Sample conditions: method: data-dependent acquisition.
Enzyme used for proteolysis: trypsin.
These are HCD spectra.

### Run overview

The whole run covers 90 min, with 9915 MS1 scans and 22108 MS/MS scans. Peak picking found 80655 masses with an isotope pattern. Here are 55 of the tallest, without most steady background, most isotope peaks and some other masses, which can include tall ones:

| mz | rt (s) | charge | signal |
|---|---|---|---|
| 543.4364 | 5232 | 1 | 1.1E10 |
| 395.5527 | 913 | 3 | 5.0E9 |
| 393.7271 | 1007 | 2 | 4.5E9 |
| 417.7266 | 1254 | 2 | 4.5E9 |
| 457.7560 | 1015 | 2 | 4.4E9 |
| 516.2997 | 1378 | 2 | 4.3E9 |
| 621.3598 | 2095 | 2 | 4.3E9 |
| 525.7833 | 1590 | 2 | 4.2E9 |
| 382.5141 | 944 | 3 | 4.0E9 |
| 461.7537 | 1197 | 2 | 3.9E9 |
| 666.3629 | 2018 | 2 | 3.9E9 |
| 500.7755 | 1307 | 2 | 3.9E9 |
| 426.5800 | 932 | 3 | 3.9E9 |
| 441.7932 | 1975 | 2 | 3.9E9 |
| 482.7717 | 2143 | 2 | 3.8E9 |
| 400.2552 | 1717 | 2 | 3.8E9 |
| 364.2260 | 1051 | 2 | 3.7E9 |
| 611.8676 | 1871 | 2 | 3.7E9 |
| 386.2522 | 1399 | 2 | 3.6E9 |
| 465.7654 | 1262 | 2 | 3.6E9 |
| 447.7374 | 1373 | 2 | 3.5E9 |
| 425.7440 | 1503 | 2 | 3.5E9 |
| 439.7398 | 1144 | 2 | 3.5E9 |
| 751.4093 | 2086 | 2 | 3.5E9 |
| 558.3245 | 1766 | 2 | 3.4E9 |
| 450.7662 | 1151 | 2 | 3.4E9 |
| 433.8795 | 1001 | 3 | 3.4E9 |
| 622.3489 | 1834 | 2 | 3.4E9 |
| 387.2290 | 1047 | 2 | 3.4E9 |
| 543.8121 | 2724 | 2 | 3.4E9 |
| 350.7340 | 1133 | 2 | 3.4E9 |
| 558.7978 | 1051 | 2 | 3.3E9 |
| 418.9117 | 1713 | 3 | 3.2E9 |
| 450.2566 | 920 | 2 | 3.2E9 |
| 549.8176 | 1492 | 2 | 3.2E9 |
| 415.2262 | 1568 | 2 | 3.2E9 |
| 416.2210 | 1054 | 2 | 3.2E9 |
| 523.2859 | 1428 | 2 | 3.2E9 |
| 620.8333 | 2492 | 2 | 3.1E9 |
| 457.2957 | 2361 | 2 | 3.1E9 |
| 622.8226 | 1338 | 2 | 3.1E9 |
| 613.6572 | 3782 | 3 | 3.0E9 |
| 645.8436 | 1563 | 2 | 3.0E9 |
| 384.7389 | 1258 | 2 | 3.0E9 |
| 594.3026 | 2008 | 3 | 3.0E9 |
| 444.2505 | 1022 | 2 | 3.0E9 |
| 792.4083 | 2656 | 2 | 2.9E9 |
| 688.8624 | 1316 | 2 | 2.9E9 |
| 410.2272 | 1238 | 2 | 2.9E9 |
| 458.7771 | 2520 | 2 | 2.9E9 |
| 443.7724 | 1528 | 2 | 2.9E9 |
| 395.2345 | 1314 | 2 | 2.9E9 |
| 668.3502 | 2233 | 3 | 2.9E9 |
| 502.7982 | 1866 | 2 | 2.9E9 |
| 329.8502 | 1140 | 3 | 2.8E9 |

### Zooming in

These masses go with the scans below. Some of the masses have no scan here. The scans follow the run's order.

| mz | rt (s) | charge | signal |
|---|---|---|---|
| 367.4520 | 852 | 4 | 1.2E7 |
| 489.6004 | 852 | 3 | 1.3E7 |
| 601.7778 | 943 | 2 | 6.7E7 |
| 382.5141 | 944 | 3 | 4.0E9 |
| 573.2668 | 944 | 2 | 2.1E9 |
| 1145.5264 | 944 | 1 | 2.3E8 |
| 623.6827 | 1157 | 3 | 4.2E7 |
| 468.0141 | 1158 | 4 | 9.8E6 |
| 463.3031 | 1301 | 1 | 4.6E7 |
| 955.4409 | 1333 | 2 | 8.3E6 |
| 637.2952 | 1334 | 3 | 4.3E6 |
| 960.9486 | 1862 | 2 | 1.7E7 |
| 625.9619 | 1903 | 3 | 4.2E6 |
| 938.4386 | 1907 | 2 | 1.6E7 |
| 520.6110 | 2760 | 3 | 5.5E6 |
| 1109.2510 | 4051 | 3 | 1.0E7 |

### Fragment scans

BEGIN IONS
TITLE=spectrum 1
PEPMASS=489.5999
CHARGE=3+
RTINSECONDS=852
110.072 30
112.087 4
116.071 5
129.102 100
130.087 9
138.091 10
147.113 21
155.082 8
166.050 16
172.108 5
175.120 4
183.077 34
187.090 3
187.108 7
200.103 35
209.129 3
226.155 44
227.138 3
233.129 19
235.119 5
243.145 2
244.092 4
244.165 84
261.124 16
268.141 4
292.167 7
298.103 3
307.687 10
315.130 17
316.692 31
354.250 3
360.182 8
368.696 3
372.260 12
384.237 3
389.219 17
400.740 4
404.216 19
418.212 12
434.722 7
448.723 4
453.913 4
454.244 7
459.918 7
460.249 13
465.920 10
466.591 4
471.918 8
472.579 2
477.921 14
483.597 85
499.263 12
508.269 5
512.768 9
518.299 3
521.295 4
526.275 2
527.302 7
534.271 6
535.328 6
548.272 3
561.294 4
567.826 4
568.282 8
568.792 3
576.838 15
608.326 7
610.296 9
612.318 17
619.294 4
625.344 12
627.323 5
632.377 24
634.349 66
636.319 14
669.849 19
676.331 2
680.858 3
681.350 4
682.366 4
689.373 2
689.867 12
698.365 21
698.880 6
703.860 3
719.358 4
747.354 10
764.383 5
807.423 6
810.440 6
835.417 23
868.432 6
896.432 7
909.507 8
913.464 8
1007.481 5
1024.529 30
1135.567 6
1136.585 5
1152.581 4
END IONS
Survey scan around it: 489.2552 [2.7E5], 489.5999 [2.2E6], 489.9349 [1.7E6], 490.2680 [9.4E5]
Best candidate: AQDVQRHPYKPK (near certain)
Peak assignments:
110.072 → imm H
112.087 → imm R-NH3
129.102 → y1-H2O+
130.087 → y1-NH3+
147.113 → y1+
172.108 → a2+
183.077 → b2-NH3+
200.103 → b2+
226.155 → y2-H2O+
227.138 → y2-NH3+
233.129 → PY-CO internal
235.119 → HP internal
244.092 → QD internal
244.165 → y2+
261.124 → PY internal
292.167 → YK internal
298.103 → b3-NH3+
315.130 → b3+
316.692 → y5++
354.250 → y3-H2O+
372.260 → y3+
384.237 → VQR internal
389.219 → PYK internal
418.212 → b7++
465.920 → y11+++
483.597 → prec-H2O+++
499.263 → DVQR internal
518.299 → y4-NH3+
521.295 → VQRH internal
526.275 → HPYK internal
527.302 → y8++
535.328 → y4+
548.272 → b9++
576.838 → y9++
612.318 → b10++
625.344 → y10-H2O++
632.377 → y5+
634.349 → y10++
689.373 → y11-H2O++
689.867 → y11-NH3++
807.423 → a7+
835.417 → b7+

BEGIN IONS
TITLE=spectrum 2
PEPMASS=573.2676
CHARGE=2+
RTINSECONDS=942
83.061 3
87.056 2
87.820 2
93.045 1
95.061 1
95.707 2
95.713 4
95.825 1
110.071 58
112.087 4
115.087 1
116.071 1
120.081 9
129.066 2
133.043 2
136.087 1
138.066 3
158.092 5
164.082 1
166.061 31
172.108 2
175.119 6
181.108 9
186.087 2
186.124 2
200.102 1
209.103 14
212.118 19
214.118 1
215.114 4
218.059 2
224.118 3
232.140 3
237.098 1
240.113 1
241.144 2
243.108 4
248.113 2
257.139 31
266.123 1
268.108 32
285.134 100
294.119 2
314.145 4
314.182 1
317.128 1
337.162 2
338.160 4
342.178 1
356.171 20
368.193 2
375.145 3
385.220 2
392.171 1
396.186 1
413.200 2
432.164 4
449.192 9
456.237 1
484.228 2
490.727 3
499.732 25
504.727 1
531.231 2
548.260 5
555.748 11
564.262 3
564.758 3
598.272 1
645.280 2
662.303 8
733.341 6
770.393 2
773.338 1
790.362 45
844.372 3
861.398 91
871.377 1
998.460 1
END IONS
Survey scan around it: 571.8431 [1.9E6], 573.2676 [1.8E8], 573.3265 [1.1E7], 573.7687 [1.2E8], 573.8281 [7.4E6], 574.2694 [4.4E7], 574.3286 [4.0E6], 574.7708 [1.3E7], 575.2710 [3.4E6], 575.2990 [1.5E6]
Best candidate: FHAGANVGC(cam)GR (near certain)
Peak assignments:
87.056 → imm N
110.071 → imm H
112.087 → imm R-NH3
120.081 → imm F
129.066 → AG internal
133.043 → imm C(cam)
158.092 → y1-NH3+
175.119 → y1+
181.108 → HA-CO internal
186.087 → AN internal
186.124 → NV-CO internal
200.102 → AGA internal
209.103 → HA internal
214.118 → NV internal
215.114 → y2-NH3+
218.059 → GC(cam) internal
232.140 → y2+
243.108 → GAN internal
257.139 → a2+
266.123 → y5-NH3++
285.134 → b2+
314.145 → AGAN internal
317.128 → VGC(cam) internal
337.162 → HAGA internal
338.160 → b3-H2O+
342.178 → GANV internal
356.171 → b3+
375.145 → y3-NH3+
392.171 → y3+
432.164 → y4-NH3+
449.192 → y4+
456.237 → a5+
484.228 → b5+
499.732 → y10++
531.231 → y5-NH3+
548.260 → y5+
564.262 → prec-H2O++
564.758 → prec-NH3++
598.272 → b6+
645.280 → y6-NH3+
662.303 → y6+
733.341 → y7+
773.338 → y8-NH3+
790.362 → y8+
844.372 → y9-NH3+
861.398 → y9+
998.460 → y10+

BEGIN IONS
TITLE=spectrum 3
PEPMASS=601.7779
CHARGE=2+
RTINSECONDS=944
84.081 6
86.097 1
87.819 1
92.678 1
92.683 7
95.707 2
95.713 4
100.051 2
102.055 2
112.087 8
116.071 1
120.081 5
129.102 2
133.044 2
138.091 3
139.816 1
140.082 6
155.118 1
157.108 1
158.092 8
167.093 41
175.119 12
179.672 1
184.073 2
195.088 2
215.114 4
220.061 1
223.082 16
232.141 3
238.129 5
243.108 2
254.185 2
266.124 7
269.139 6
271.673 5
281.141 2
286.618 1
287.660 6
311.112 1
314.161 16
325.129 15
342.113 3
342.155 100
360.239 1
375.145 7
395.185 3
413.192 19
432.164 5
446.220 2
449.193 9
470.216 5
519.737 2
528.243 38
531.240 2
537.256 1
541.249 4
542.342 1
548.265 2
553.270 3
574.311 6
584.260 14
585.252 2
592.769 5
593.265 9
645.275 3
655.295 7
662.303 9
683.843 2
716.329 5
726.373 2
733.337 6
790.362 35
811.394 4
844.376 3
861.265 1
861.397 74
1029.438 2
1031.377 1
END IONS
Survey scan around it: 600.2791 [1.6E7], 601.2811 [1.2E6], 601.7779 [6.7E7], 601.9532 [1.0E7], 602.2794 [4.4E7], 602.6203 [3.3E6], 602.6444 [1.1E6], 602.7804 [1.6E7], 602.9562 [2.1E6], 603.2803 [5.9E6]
Compared with scan 2, the neutral mass is about 57.02 Da heavier. Recurring here: scan 2's y1+, y2+, y4+, y5+, y6+, y7+, y8+ and y9+. Shifted by that mass, divided by the ion's charge: scan 2's b2+ to 342.155, b3+ to 413.192, b5+ to 541.249, b6+ to 655.295, y10++ to 528.243.
Best candidate: FH(cam)AGANVGC(cam)GR (likely)
Peak assignments:
112.087 → imm R-NH3
120.081 → imm F
133.044 → imm C(cam)
157.108 → y1-H2O+
158.092 → y1-NH3+
175.119 → y1+
215.114 → y2-NH3+
232.141 → y2+
243.108 → GAN internal
266.124 → y5-NH3++
314.161 → a2+
342.155 → b2+
375.145 → y3-NH3+
395.185 → b3-H2O+
413.192 → b3+
432.164 → y4-NH3+
449.193 → y4+
470.216 → b4+
519.737 → y10-NH3++
528.243 → y10++
531.240 → y5-NH3+
541.249 → b5+
548.265 → y5+
592.769 → prec-H2O++
593.265 → prec-NH3++
645.275 → y6-NH3+
655.295 → b6+
662.303 → y6+
733.337 → y7+
790.362 → y8+
811.394 → b8+
844.376 → y9-NH3+
861.397 → y9+

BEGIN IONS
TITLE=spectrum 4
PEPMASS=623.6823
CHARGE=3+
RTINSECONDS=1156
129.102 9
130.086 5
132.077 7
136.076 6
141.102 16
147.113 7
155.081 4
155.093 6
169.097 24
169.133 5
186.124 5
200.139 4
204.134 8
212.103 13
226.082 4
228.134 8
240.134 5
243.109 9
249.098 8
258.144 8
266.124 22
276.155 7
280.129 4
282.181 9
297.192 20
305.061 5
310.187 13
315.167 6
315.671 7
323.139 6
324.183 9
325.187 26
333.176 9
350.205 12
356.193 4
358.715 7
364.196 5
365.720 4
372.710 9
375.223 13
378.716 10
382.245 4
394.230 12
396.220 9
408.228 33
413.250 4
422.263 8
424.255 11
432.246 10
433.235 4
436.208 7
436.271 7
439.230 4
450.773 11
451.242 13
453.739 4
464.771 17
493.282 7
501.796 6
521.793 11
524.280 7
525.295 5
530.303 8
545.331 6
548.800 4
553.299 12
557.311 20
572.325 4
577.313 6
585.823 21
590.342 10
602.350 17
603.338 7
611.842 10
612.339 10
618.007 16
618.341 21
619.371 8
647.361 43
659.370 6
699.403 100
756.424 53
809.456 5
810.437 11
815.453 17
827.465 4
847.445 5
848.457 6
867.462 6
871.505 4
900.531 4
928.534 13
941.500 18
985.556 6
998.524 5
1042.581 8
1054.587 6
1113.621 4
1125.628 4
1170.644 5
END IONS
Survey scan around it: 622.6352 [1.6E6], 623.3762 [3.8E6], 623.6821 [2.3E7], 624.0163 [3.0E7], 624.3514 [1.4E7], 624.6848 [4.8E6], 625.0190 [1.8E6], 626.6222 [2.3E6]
Best candidate: HQK(cam)PVPALNQPGGIVEK (very likely)
Peak assignments:
129.102 → y1-H2O+
130.086 → y1-NH3+
141.102 → PA-CO internal
147.113 → y1+
155.081 → PG internal
169.097 → PA internal
200.139 → LN-CO internal
212.103 → PGG internal
228.134 → LN internal
243.109 → NQ internal
249.098 → b2-NH3+
258.144 → y2-H2O+
266.124 → b2+
276.155 → y2+
282.181 → PAL internal
315.671 → b5-NH3++
324.183 → b5++
325.187 → PGGI internal
350.205 → y7++
356.193 → LNQ internal
364.196 → b6-NH3++
372.710 → b6++
375.223 → y3+
382.245 → K(cam)PV internal
408.228 → b7++
424.255 → PGGIV internal
433.235 → b3-H2O+
451.242 → b3+
464.771 → b8++
521.793 → b9++
524.280 → PALNQ internal
545.331 → y5+
553.299 → PGGIVE internal
577.313 → b10-NH3++
585.823 → b10++
602.350 → y6+
611.842 → y12++
612.339 → y12++ isotope
618.007 → prec-NH3+++
618.341 → prec-NH3+++ isotope
619.371 → a5+
647.361 → b5+
699.403 → y7+
809.456 → y8-H2O+
810.437 → y8-NH3+
815.453 → b7+
827.465 → y8+
928.534 → b8+
941.500 → y9+
1042.581 → b9+
1054.587 → y10+
1125.628 → y11+
1170.644 → b10+

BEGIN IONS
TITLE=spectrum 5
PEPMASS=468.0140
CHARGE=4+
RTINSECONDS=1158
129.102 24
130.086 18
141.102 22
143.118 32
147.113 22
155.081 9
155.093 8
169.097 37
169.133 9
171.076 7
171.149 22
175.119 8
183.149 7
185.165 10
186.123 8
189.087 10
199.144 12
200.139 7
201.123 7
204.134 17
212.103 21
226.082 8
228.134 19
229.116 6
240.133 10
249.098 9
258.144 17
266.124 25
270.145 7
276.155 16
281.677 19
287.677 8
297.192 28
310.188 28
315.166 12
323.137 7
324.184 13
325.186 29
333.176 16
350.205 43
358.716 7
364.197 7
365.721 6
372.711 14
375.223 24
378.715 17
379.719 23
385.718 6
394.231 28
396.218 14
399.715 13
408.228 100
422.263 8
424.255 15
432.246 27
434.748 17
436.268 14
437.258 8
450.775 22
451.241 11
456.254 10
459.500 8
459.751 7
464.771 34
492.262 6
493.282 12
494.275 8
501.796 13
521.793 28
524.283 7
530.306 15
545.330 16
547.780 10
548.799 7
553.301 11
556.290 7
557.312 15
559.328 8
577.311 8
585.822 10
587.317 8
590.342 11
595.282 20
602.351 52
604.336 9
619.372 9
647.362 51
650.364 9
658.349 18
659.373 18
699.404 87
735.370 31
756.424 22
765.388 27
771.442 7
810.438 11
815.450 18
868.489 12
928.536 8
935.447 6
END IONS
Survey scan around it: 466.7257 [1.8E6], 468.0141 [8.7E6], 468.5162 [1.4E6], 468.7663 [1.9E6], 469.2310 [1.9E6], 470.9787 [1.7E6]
The same neutral mass as scan 4, at another charge and at about the same time. Recurring here: scan 4's b10++, y1+, y2+, y3+, y5+, y6+, y7+ and y7++.
Best candidate: HQK(cam)PVPALNQPGGIVEK (likely)
Peak assignments:
129.102 → y1-H2O+
130.086 → y1-NH3+
141.102 → PA-CO internal
147.113 → y1+
155.081 → PG internal
169.097 → PA internal
200.139 → LN-CO internal
201.123 → VE-CO internal
212.103 → PGG internal
228.134 → LN internal
229.116 → VE internal
249.098 → b2-NH3+
258.144 → y2-H2O+
266.124 → b2+
276.155 → y2+
324.184 → b5++
325.186 → PGGI internal
350.205 → y7++
364.197 → b6-NH3++
372.711 → b6++
375.223 → y3+
399.715 → b7-NH3++
408.228 → b7++
424.255 → PGGIV internal
451.241 → b3+
456.254 → b8-NH3++
464.771 → b8++
521.793 → b9++
524.283 → PALNQ internal
545.330 → y5+
553.301 → PGGIVE internal
577.311 → b10-NH3++
585.822 → b10++
602.351 → y6+
647.362 → b5+
699.404 → y7+
810.438 → y8-NH3+
815.450 → b7+
928.536 → b8+

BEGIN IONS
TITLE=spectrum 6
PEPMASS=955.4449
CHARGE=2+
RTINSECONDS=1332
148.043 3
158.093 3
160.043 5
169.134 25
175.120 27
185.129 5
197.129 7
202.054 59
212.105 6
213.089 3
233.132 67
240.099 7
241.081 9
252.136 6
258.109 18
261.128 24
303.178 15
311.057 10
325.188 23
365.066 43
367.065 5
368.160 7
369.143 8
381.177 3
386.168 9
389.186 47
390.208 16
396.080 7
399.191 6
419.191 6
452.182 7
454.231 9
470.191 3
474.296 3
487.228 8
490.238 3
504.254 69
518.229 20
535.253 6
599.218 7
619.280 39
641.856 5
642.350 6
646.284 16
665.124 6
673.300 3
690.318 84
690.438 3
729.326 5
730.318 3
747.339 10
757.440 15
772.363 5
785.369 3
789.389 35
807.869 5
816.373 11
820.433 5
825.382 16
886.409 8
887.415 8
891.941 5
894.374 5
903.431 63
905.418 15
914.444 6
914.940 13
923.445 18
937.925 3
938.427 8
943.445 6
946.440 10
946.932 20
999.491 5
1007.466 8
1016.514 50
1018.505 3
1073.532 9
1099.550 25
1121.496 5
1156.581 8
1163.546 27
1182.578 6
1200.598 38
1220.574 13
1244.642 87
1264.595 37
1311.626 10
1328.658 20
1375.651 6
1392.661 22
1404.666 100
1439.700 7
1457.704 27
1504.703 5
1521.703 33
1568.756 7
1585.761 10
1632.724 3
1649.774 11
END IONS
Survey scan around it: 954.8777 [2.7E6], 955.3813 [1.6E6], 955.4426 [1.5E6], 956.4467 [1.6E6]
Best candidate: M(ox)IQEQTM(ox)LNVADNSGAR (near certain)
Peak assignments:
158.093 → y1-NH3+
175.120 → y1+
197.129 → b2-CH4SO+
233.132 → a2+
240.099 → QE-H2O internal
258.109 → QE internal
261.128 → b2+
303.178 → y3+
325.188 → b3-CH4SO+
368.160 → QEQ-H2O internal
386.168 → QEQ internal
389.186 → b3+
390.208 → y4+
454.231 → b4-CH4SO+
487.228 → y5-NH3+
490.238 → a4+
504.254 → y5+
518.229 → b4+
619.280 → y6+
646.284 → b5+
673.300 → y7-NH3+
690.318 → y7+
729.326 → b6-H2O+
730.318 → b6-NH3+
747.339 → b6+
772.363 → y8-NH3+
789.389 → y8+
816.373 → y15-H2O++
825.382 → y15++
886.409 → y9-NH3+
887.415 → y9-NH3+ isotope
894.374 → b7+
903.431 → y9+
923.445 → prec-CH4SO++
946.440 → prec-H2O++
946.932 → prec-NH3++
999.491 → y10-NH3+
1007.466 → b8+
1016.514 → y10+
1099.550 → y11-CH4SO+
1121.496 → b9+
1163.546 → y11+
1200.598 → y12-CH4SO+
1220.574 → b10+
1264.595 → y12+
1328.658 → y13-CH4SO+
1392.661 → y13+
1457.704 → y14-CH4SO+
1521.703 → y14+
1585.761 → y15-CH4SO+
1632.724 → y15-NH3+
1649.774 → y15+

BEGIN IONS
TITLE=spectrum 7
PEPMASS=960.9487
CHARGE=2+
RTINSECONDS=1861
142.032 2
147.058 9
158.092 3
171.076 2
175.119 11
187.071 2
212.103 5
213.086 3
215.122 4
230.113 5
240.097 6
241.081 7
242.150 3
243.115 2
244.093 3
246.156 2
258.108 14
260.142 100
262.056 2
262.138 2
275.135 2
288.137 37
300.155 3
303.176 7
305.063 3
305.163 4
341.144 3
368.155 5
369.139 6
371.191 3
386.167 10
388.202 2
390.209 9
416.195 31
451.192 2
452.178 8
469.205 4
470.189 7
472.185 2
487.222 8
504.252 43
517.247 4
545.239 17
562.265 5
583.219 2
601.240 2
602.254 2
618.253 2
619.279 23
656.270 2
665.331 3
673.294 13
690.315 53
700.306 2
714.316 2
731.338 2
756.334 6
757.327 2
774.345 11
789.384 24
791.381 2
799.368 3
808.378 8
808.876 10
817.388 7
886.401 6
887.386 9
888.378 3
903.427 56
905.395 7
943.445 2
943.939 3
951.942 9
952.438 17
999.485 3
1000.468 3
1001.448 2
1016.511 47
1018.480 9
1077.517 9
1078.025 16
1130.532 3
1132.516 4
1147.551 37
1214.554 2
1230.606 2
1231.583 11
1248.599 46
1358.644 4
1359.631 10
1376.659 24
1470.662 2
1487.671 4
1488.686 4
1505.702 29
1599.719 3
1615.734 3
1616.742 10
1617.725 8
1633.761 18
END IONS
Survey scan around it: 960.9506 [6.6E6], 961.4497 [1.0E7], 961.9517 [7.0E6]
Best candidate: (carb)-MIQEQTMLNVADNSGAR (toss-up)
Peak assignments:
147.058 → a1+
158.092 → y1-NH3+
175.119 → y1+
187.071 → AD internal
212.103 → QT-H2O internal
230.113 → QT internal
240.097 → QE-H2O internal
242.150 → IQ internal
246.156 → y2+
258.108 → QE internal
260.142 → a2+
288.137 → b2+
303.176 → y3+
368.155 → QEQ-H2O internal
371.191 → IQE internal
386.167 → QEQ internal
388.202 → a3+
390.209 → y4+
416.195 → b3+
487.222 → y5-NH3+
504.252 → y5+
517.247 → a4+
545.239 → b4+
602.254 → y6-NH3+
619.279 → y6+
656.270 → b5-NH3+
673.294 → b5+
690.315 → y7+
756.334 → b6-H2O+
774.345 → b6+
789.384 → y8+
808.378 → y15-H2O++
808.876 → y15-NH3++
817.388 → y15++
886.401 → y9-NH3+
903.427 → y9+
951.942 → prec-H2O++
952.438 → prec-NH3++
999.485 → y10-NH3+
1001.448 → b8-NH3+
1016.511 → y10+
1130.532 → y11-NH3+
1132.516 → b9+
1147.551 → y11+
1214.554 → b10-NH3+
1231.583 → b10+
1248.599 → y12+
1358.644 → y13-H2O+
1359.631 → y13-NH3+
1376.659 → y13+
1488.686 → y14-NH3+
1505.702 → y14+
1615.734 → y15-H2O+
1616.742 → y15-NH3+
1633.761 → y15+

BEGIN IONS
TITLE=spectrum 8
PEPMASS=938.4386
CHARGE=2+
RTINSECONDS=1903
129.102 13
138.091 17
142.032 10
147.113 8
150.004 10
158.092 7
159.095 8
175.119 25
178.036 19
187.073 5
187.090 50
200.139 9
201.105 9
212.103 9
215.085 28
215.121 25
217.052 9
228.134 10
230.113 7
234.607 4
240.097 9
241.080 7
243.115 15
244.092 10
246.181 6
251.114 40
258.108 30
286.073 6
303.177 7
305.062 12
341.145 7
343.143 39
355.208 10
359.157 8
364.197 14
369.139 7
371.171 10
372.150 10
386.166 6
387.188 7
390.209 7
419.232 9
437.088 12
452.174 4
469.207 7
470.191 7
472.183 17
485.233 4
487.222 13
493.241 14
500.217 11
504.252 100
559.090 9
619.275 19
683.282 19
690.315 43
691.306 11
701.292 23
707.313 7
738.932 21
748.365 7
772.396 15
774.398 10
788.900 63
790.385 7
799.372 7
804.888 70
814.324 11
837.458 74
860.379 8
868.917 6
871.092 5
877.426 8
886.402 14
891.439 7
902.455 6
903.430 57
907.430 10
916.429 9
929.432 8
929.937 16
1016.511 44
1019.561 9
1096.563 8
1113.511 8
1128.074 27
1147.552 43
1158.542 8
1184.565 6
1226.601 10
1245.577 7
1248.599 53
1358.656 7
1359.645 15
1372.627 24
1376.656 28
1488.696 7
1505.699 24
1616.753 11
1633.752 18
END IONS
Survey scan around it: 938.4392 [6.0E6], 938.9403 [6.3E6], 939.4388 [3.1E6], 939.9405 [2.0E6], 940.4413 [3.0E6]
Best candidate: unknown

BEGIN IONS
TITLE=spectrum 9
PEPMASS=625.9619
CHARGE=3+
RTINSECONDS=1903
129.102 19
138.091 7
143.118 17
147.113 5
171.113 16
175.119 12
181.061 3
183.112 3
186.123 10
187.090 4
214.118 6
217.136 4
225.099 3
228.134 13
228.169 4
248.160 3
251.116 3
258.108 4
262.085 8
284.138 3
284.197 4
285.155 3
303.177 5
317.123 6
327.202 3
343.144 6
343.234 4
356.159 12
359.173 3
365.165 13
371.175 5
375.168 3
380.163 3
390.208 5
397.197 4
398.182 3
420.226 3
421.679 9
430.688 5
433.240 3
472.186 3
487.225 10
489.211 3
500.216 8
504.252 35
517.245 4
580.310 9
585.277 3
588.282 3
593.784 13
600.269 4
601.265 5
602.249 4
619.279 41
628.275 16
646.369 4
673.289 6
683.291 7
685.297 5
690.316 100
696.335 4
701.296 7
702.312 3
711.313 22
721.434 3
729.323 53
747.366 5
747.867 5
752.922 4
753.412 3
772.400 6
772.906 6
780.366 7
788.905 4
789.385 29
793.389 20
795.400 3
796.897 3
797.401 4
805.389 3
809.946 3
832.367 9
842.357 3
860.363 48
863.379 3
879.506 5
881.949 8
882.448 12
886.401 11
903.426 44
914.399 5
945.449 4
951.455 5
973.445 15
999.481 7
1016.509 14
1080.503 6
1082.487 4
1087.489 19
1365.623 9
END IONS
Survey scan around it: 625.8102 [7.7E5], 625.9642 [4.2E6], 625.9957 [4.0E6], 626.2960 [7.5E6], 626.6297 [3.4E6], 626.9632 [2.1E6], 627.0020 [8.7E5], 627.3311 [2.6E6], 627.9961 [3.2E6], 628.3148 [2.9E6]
Against scan 6, this peptide measures about 34.01 Da lighter. Recurring here: that scan's y3+, y4+, y5+, y6+, y7+, y8+, y9+ and y10+. Moved by the same mass: that scan's b7+ to 860.363, b8+ to 973.445, b9+ to 1087.489.
Best candidate: M(ox)IQE(-h2o)QTMLNVADNSGAR (likely) or M(ox)IQEQT(-h2o)MLNVADNSGAR (long shot)
Peak assignments (first sequence):
143.118 → VA-CO internal
171.113 → VA internal
175.119 → y1+
186.123 → NV-CO internal
214.118 → NV internal
228.134 → LN internal
285.155 → NVA internal
303.177 → y3+
327.202 → LNV internal
359.173 → MLN internal
371.175 → b3-H2O+
390.208 → y4+
472.186 → E(-h2o)QTM internal
487.225 → y5-NH3+
500.216 → b4+
504.252 → y5+
601.265 → y6-H2O+
602.249 → y6-NH3+
619.279 → y6+
628.275 → b5+
673.289 → y7-NH3+
690.316 → y7+
711.313 → b6-H2O+
729.323 → b6+
789.385 → y8+
832.367 → a7+
842.357 → b7-H2O+
860.363 → b7+
886.401 → y9-NH3+
903.426 → y9+
945.449 → a8+
973.445 → b8+
999.481 → y10-NH3+
1016.509 → y10+
1087.489 → b9+

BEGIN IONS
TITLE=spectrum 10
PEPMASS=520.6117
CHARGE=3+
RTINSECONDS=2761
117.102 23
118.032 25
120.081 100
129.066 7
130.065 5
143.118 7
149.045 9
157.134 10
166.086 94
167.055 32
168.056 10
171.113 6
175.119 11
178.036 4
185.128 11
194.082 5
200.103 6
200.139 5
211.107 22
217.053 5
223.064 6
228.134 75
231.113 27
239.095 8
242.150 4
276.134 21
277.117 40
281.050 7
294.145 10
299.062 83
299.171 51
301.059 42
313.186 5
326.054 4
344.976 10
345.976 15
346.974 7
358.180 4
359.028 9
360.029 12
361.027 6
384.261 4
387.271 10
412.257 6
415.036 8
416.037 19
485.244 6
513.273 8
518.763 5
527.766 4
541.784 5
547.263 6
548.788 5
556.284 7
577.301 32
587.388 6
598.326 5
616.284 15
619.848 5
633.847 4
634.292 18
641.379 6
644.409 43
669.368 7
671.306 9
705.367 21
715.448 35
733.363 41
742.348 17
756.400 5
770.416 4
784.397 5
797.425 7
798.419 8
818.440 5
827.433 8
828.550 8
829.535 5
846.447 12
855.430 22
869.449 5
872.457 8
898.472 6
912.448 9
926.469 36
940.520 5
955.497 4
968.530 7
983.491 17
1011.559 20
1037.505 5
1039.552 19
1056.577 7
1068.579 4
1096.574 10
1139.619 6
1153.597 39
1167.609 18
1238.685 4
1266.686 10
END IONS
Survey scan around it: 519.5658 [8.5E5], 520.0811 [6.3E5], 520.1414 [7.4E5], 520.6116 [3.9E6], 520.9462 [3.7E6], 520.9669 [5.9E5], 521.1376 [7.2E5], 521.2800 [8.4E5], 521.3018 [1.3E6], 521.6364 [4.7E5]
Best candidate: VQALADAAREAGLQF (near certain)
Peak assignments:
120.081 → imm F
166.086 → y1+
200.139 → a2+
211.107 → b2-NH3+
228.134 → b2+
242.150 → AGL internal
276.134 → y2-H2O+
277.117 → y2-NH3+
294.145 → y2+
299.171 → b3+
313.186 → QAL internal
384.261 → a4+
412.257 → b4+
513.273 → b10++
548.788 → b11++
577.301 → b12++
598.326 → b6+
633.847 → b13++
669.368 → b7+
1068.579 → a11+
1096.574 → b11+
1153.597 → b12+
1238.685 → a13+
1266.686 → b13+

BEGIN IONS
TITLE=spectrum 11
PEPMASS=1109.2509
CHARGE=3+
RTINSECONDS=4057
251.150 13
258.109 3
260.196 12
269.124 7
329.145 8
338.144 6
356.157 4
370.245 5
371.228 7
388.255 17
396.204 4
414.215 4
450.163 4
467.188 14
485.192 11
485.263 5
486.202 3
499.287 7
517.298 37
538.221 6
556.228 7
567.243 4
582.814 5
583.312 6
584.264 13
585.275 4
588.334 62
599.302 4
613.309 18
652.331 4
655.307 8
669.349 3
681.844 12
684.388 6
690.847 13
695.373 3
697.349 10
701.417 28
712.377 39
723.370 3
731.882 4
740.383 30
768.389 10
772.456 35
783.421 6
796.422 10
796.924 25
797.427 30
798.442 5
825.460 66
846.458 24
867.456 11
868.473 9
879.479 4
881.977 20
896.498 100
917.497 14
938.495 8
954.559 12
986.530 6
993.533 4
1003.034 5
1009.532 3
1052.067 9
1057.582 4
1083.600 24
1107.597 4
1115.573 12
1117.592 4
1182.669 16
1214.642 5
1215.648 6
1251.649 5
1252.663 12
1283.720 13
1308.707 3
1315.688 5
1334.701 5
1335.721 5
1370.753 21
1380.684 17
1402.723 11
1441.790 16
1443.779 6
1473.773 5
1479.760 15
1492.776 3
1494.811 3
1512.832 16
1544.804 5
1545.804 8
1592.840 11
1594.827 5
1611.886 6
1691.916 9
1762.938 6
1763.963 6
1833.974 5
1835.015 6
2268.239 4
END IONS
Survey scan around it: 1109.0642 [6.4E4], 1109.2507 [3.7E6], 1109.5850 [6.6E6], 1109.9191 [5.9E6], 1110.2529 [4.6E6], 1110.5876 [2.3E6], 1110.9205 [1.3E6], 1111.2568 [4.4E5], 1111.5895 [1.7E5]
Best candidate: no confident match

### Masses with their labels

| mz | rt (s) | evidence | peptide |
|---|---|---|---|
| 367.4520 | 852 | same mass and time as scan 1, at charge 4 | AQDVQRHPYKPK |
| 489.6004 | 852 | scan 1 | AQDVQRHPYKPK |
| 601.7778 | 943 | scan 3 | FH(cam)AGANVGC(cam)GR (uncertain) |
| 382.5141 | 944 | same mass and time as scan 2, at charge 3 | FHAGANVGC(cam)GR |
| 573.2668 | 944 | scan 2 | FHAGANVGC(cam)GR |
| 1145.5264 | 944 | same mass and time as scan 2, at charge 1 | FHAGANVGC(cam)GR |
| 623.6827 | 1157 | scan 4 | HQK(cam)PVPALNQPGGIVEK |
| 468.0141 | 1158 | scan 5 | HQK(cam)PVPALNQPGGIVEK (uncertain) |
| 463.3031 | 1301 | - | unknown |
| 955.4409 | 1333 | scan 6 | M(ox)IQEQTM(ox)LNVADNSGAR |
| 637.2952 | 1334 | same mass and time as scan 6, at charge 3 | M(ox)IQEQTM(ox)LNVADNSGAR |
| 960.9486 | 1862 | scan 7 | (carb)-MIQEQTMLNVADNSGAR (only a guess) |
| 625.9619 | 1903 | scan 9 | M(ox)IQE(-h2o)QTMLNVADNSGAR (uncertain) |
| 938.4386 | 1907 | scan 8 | unknown |
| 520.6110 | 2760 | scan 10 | VQALADAAREAGLQF |
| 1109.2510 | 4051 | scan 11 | unknown |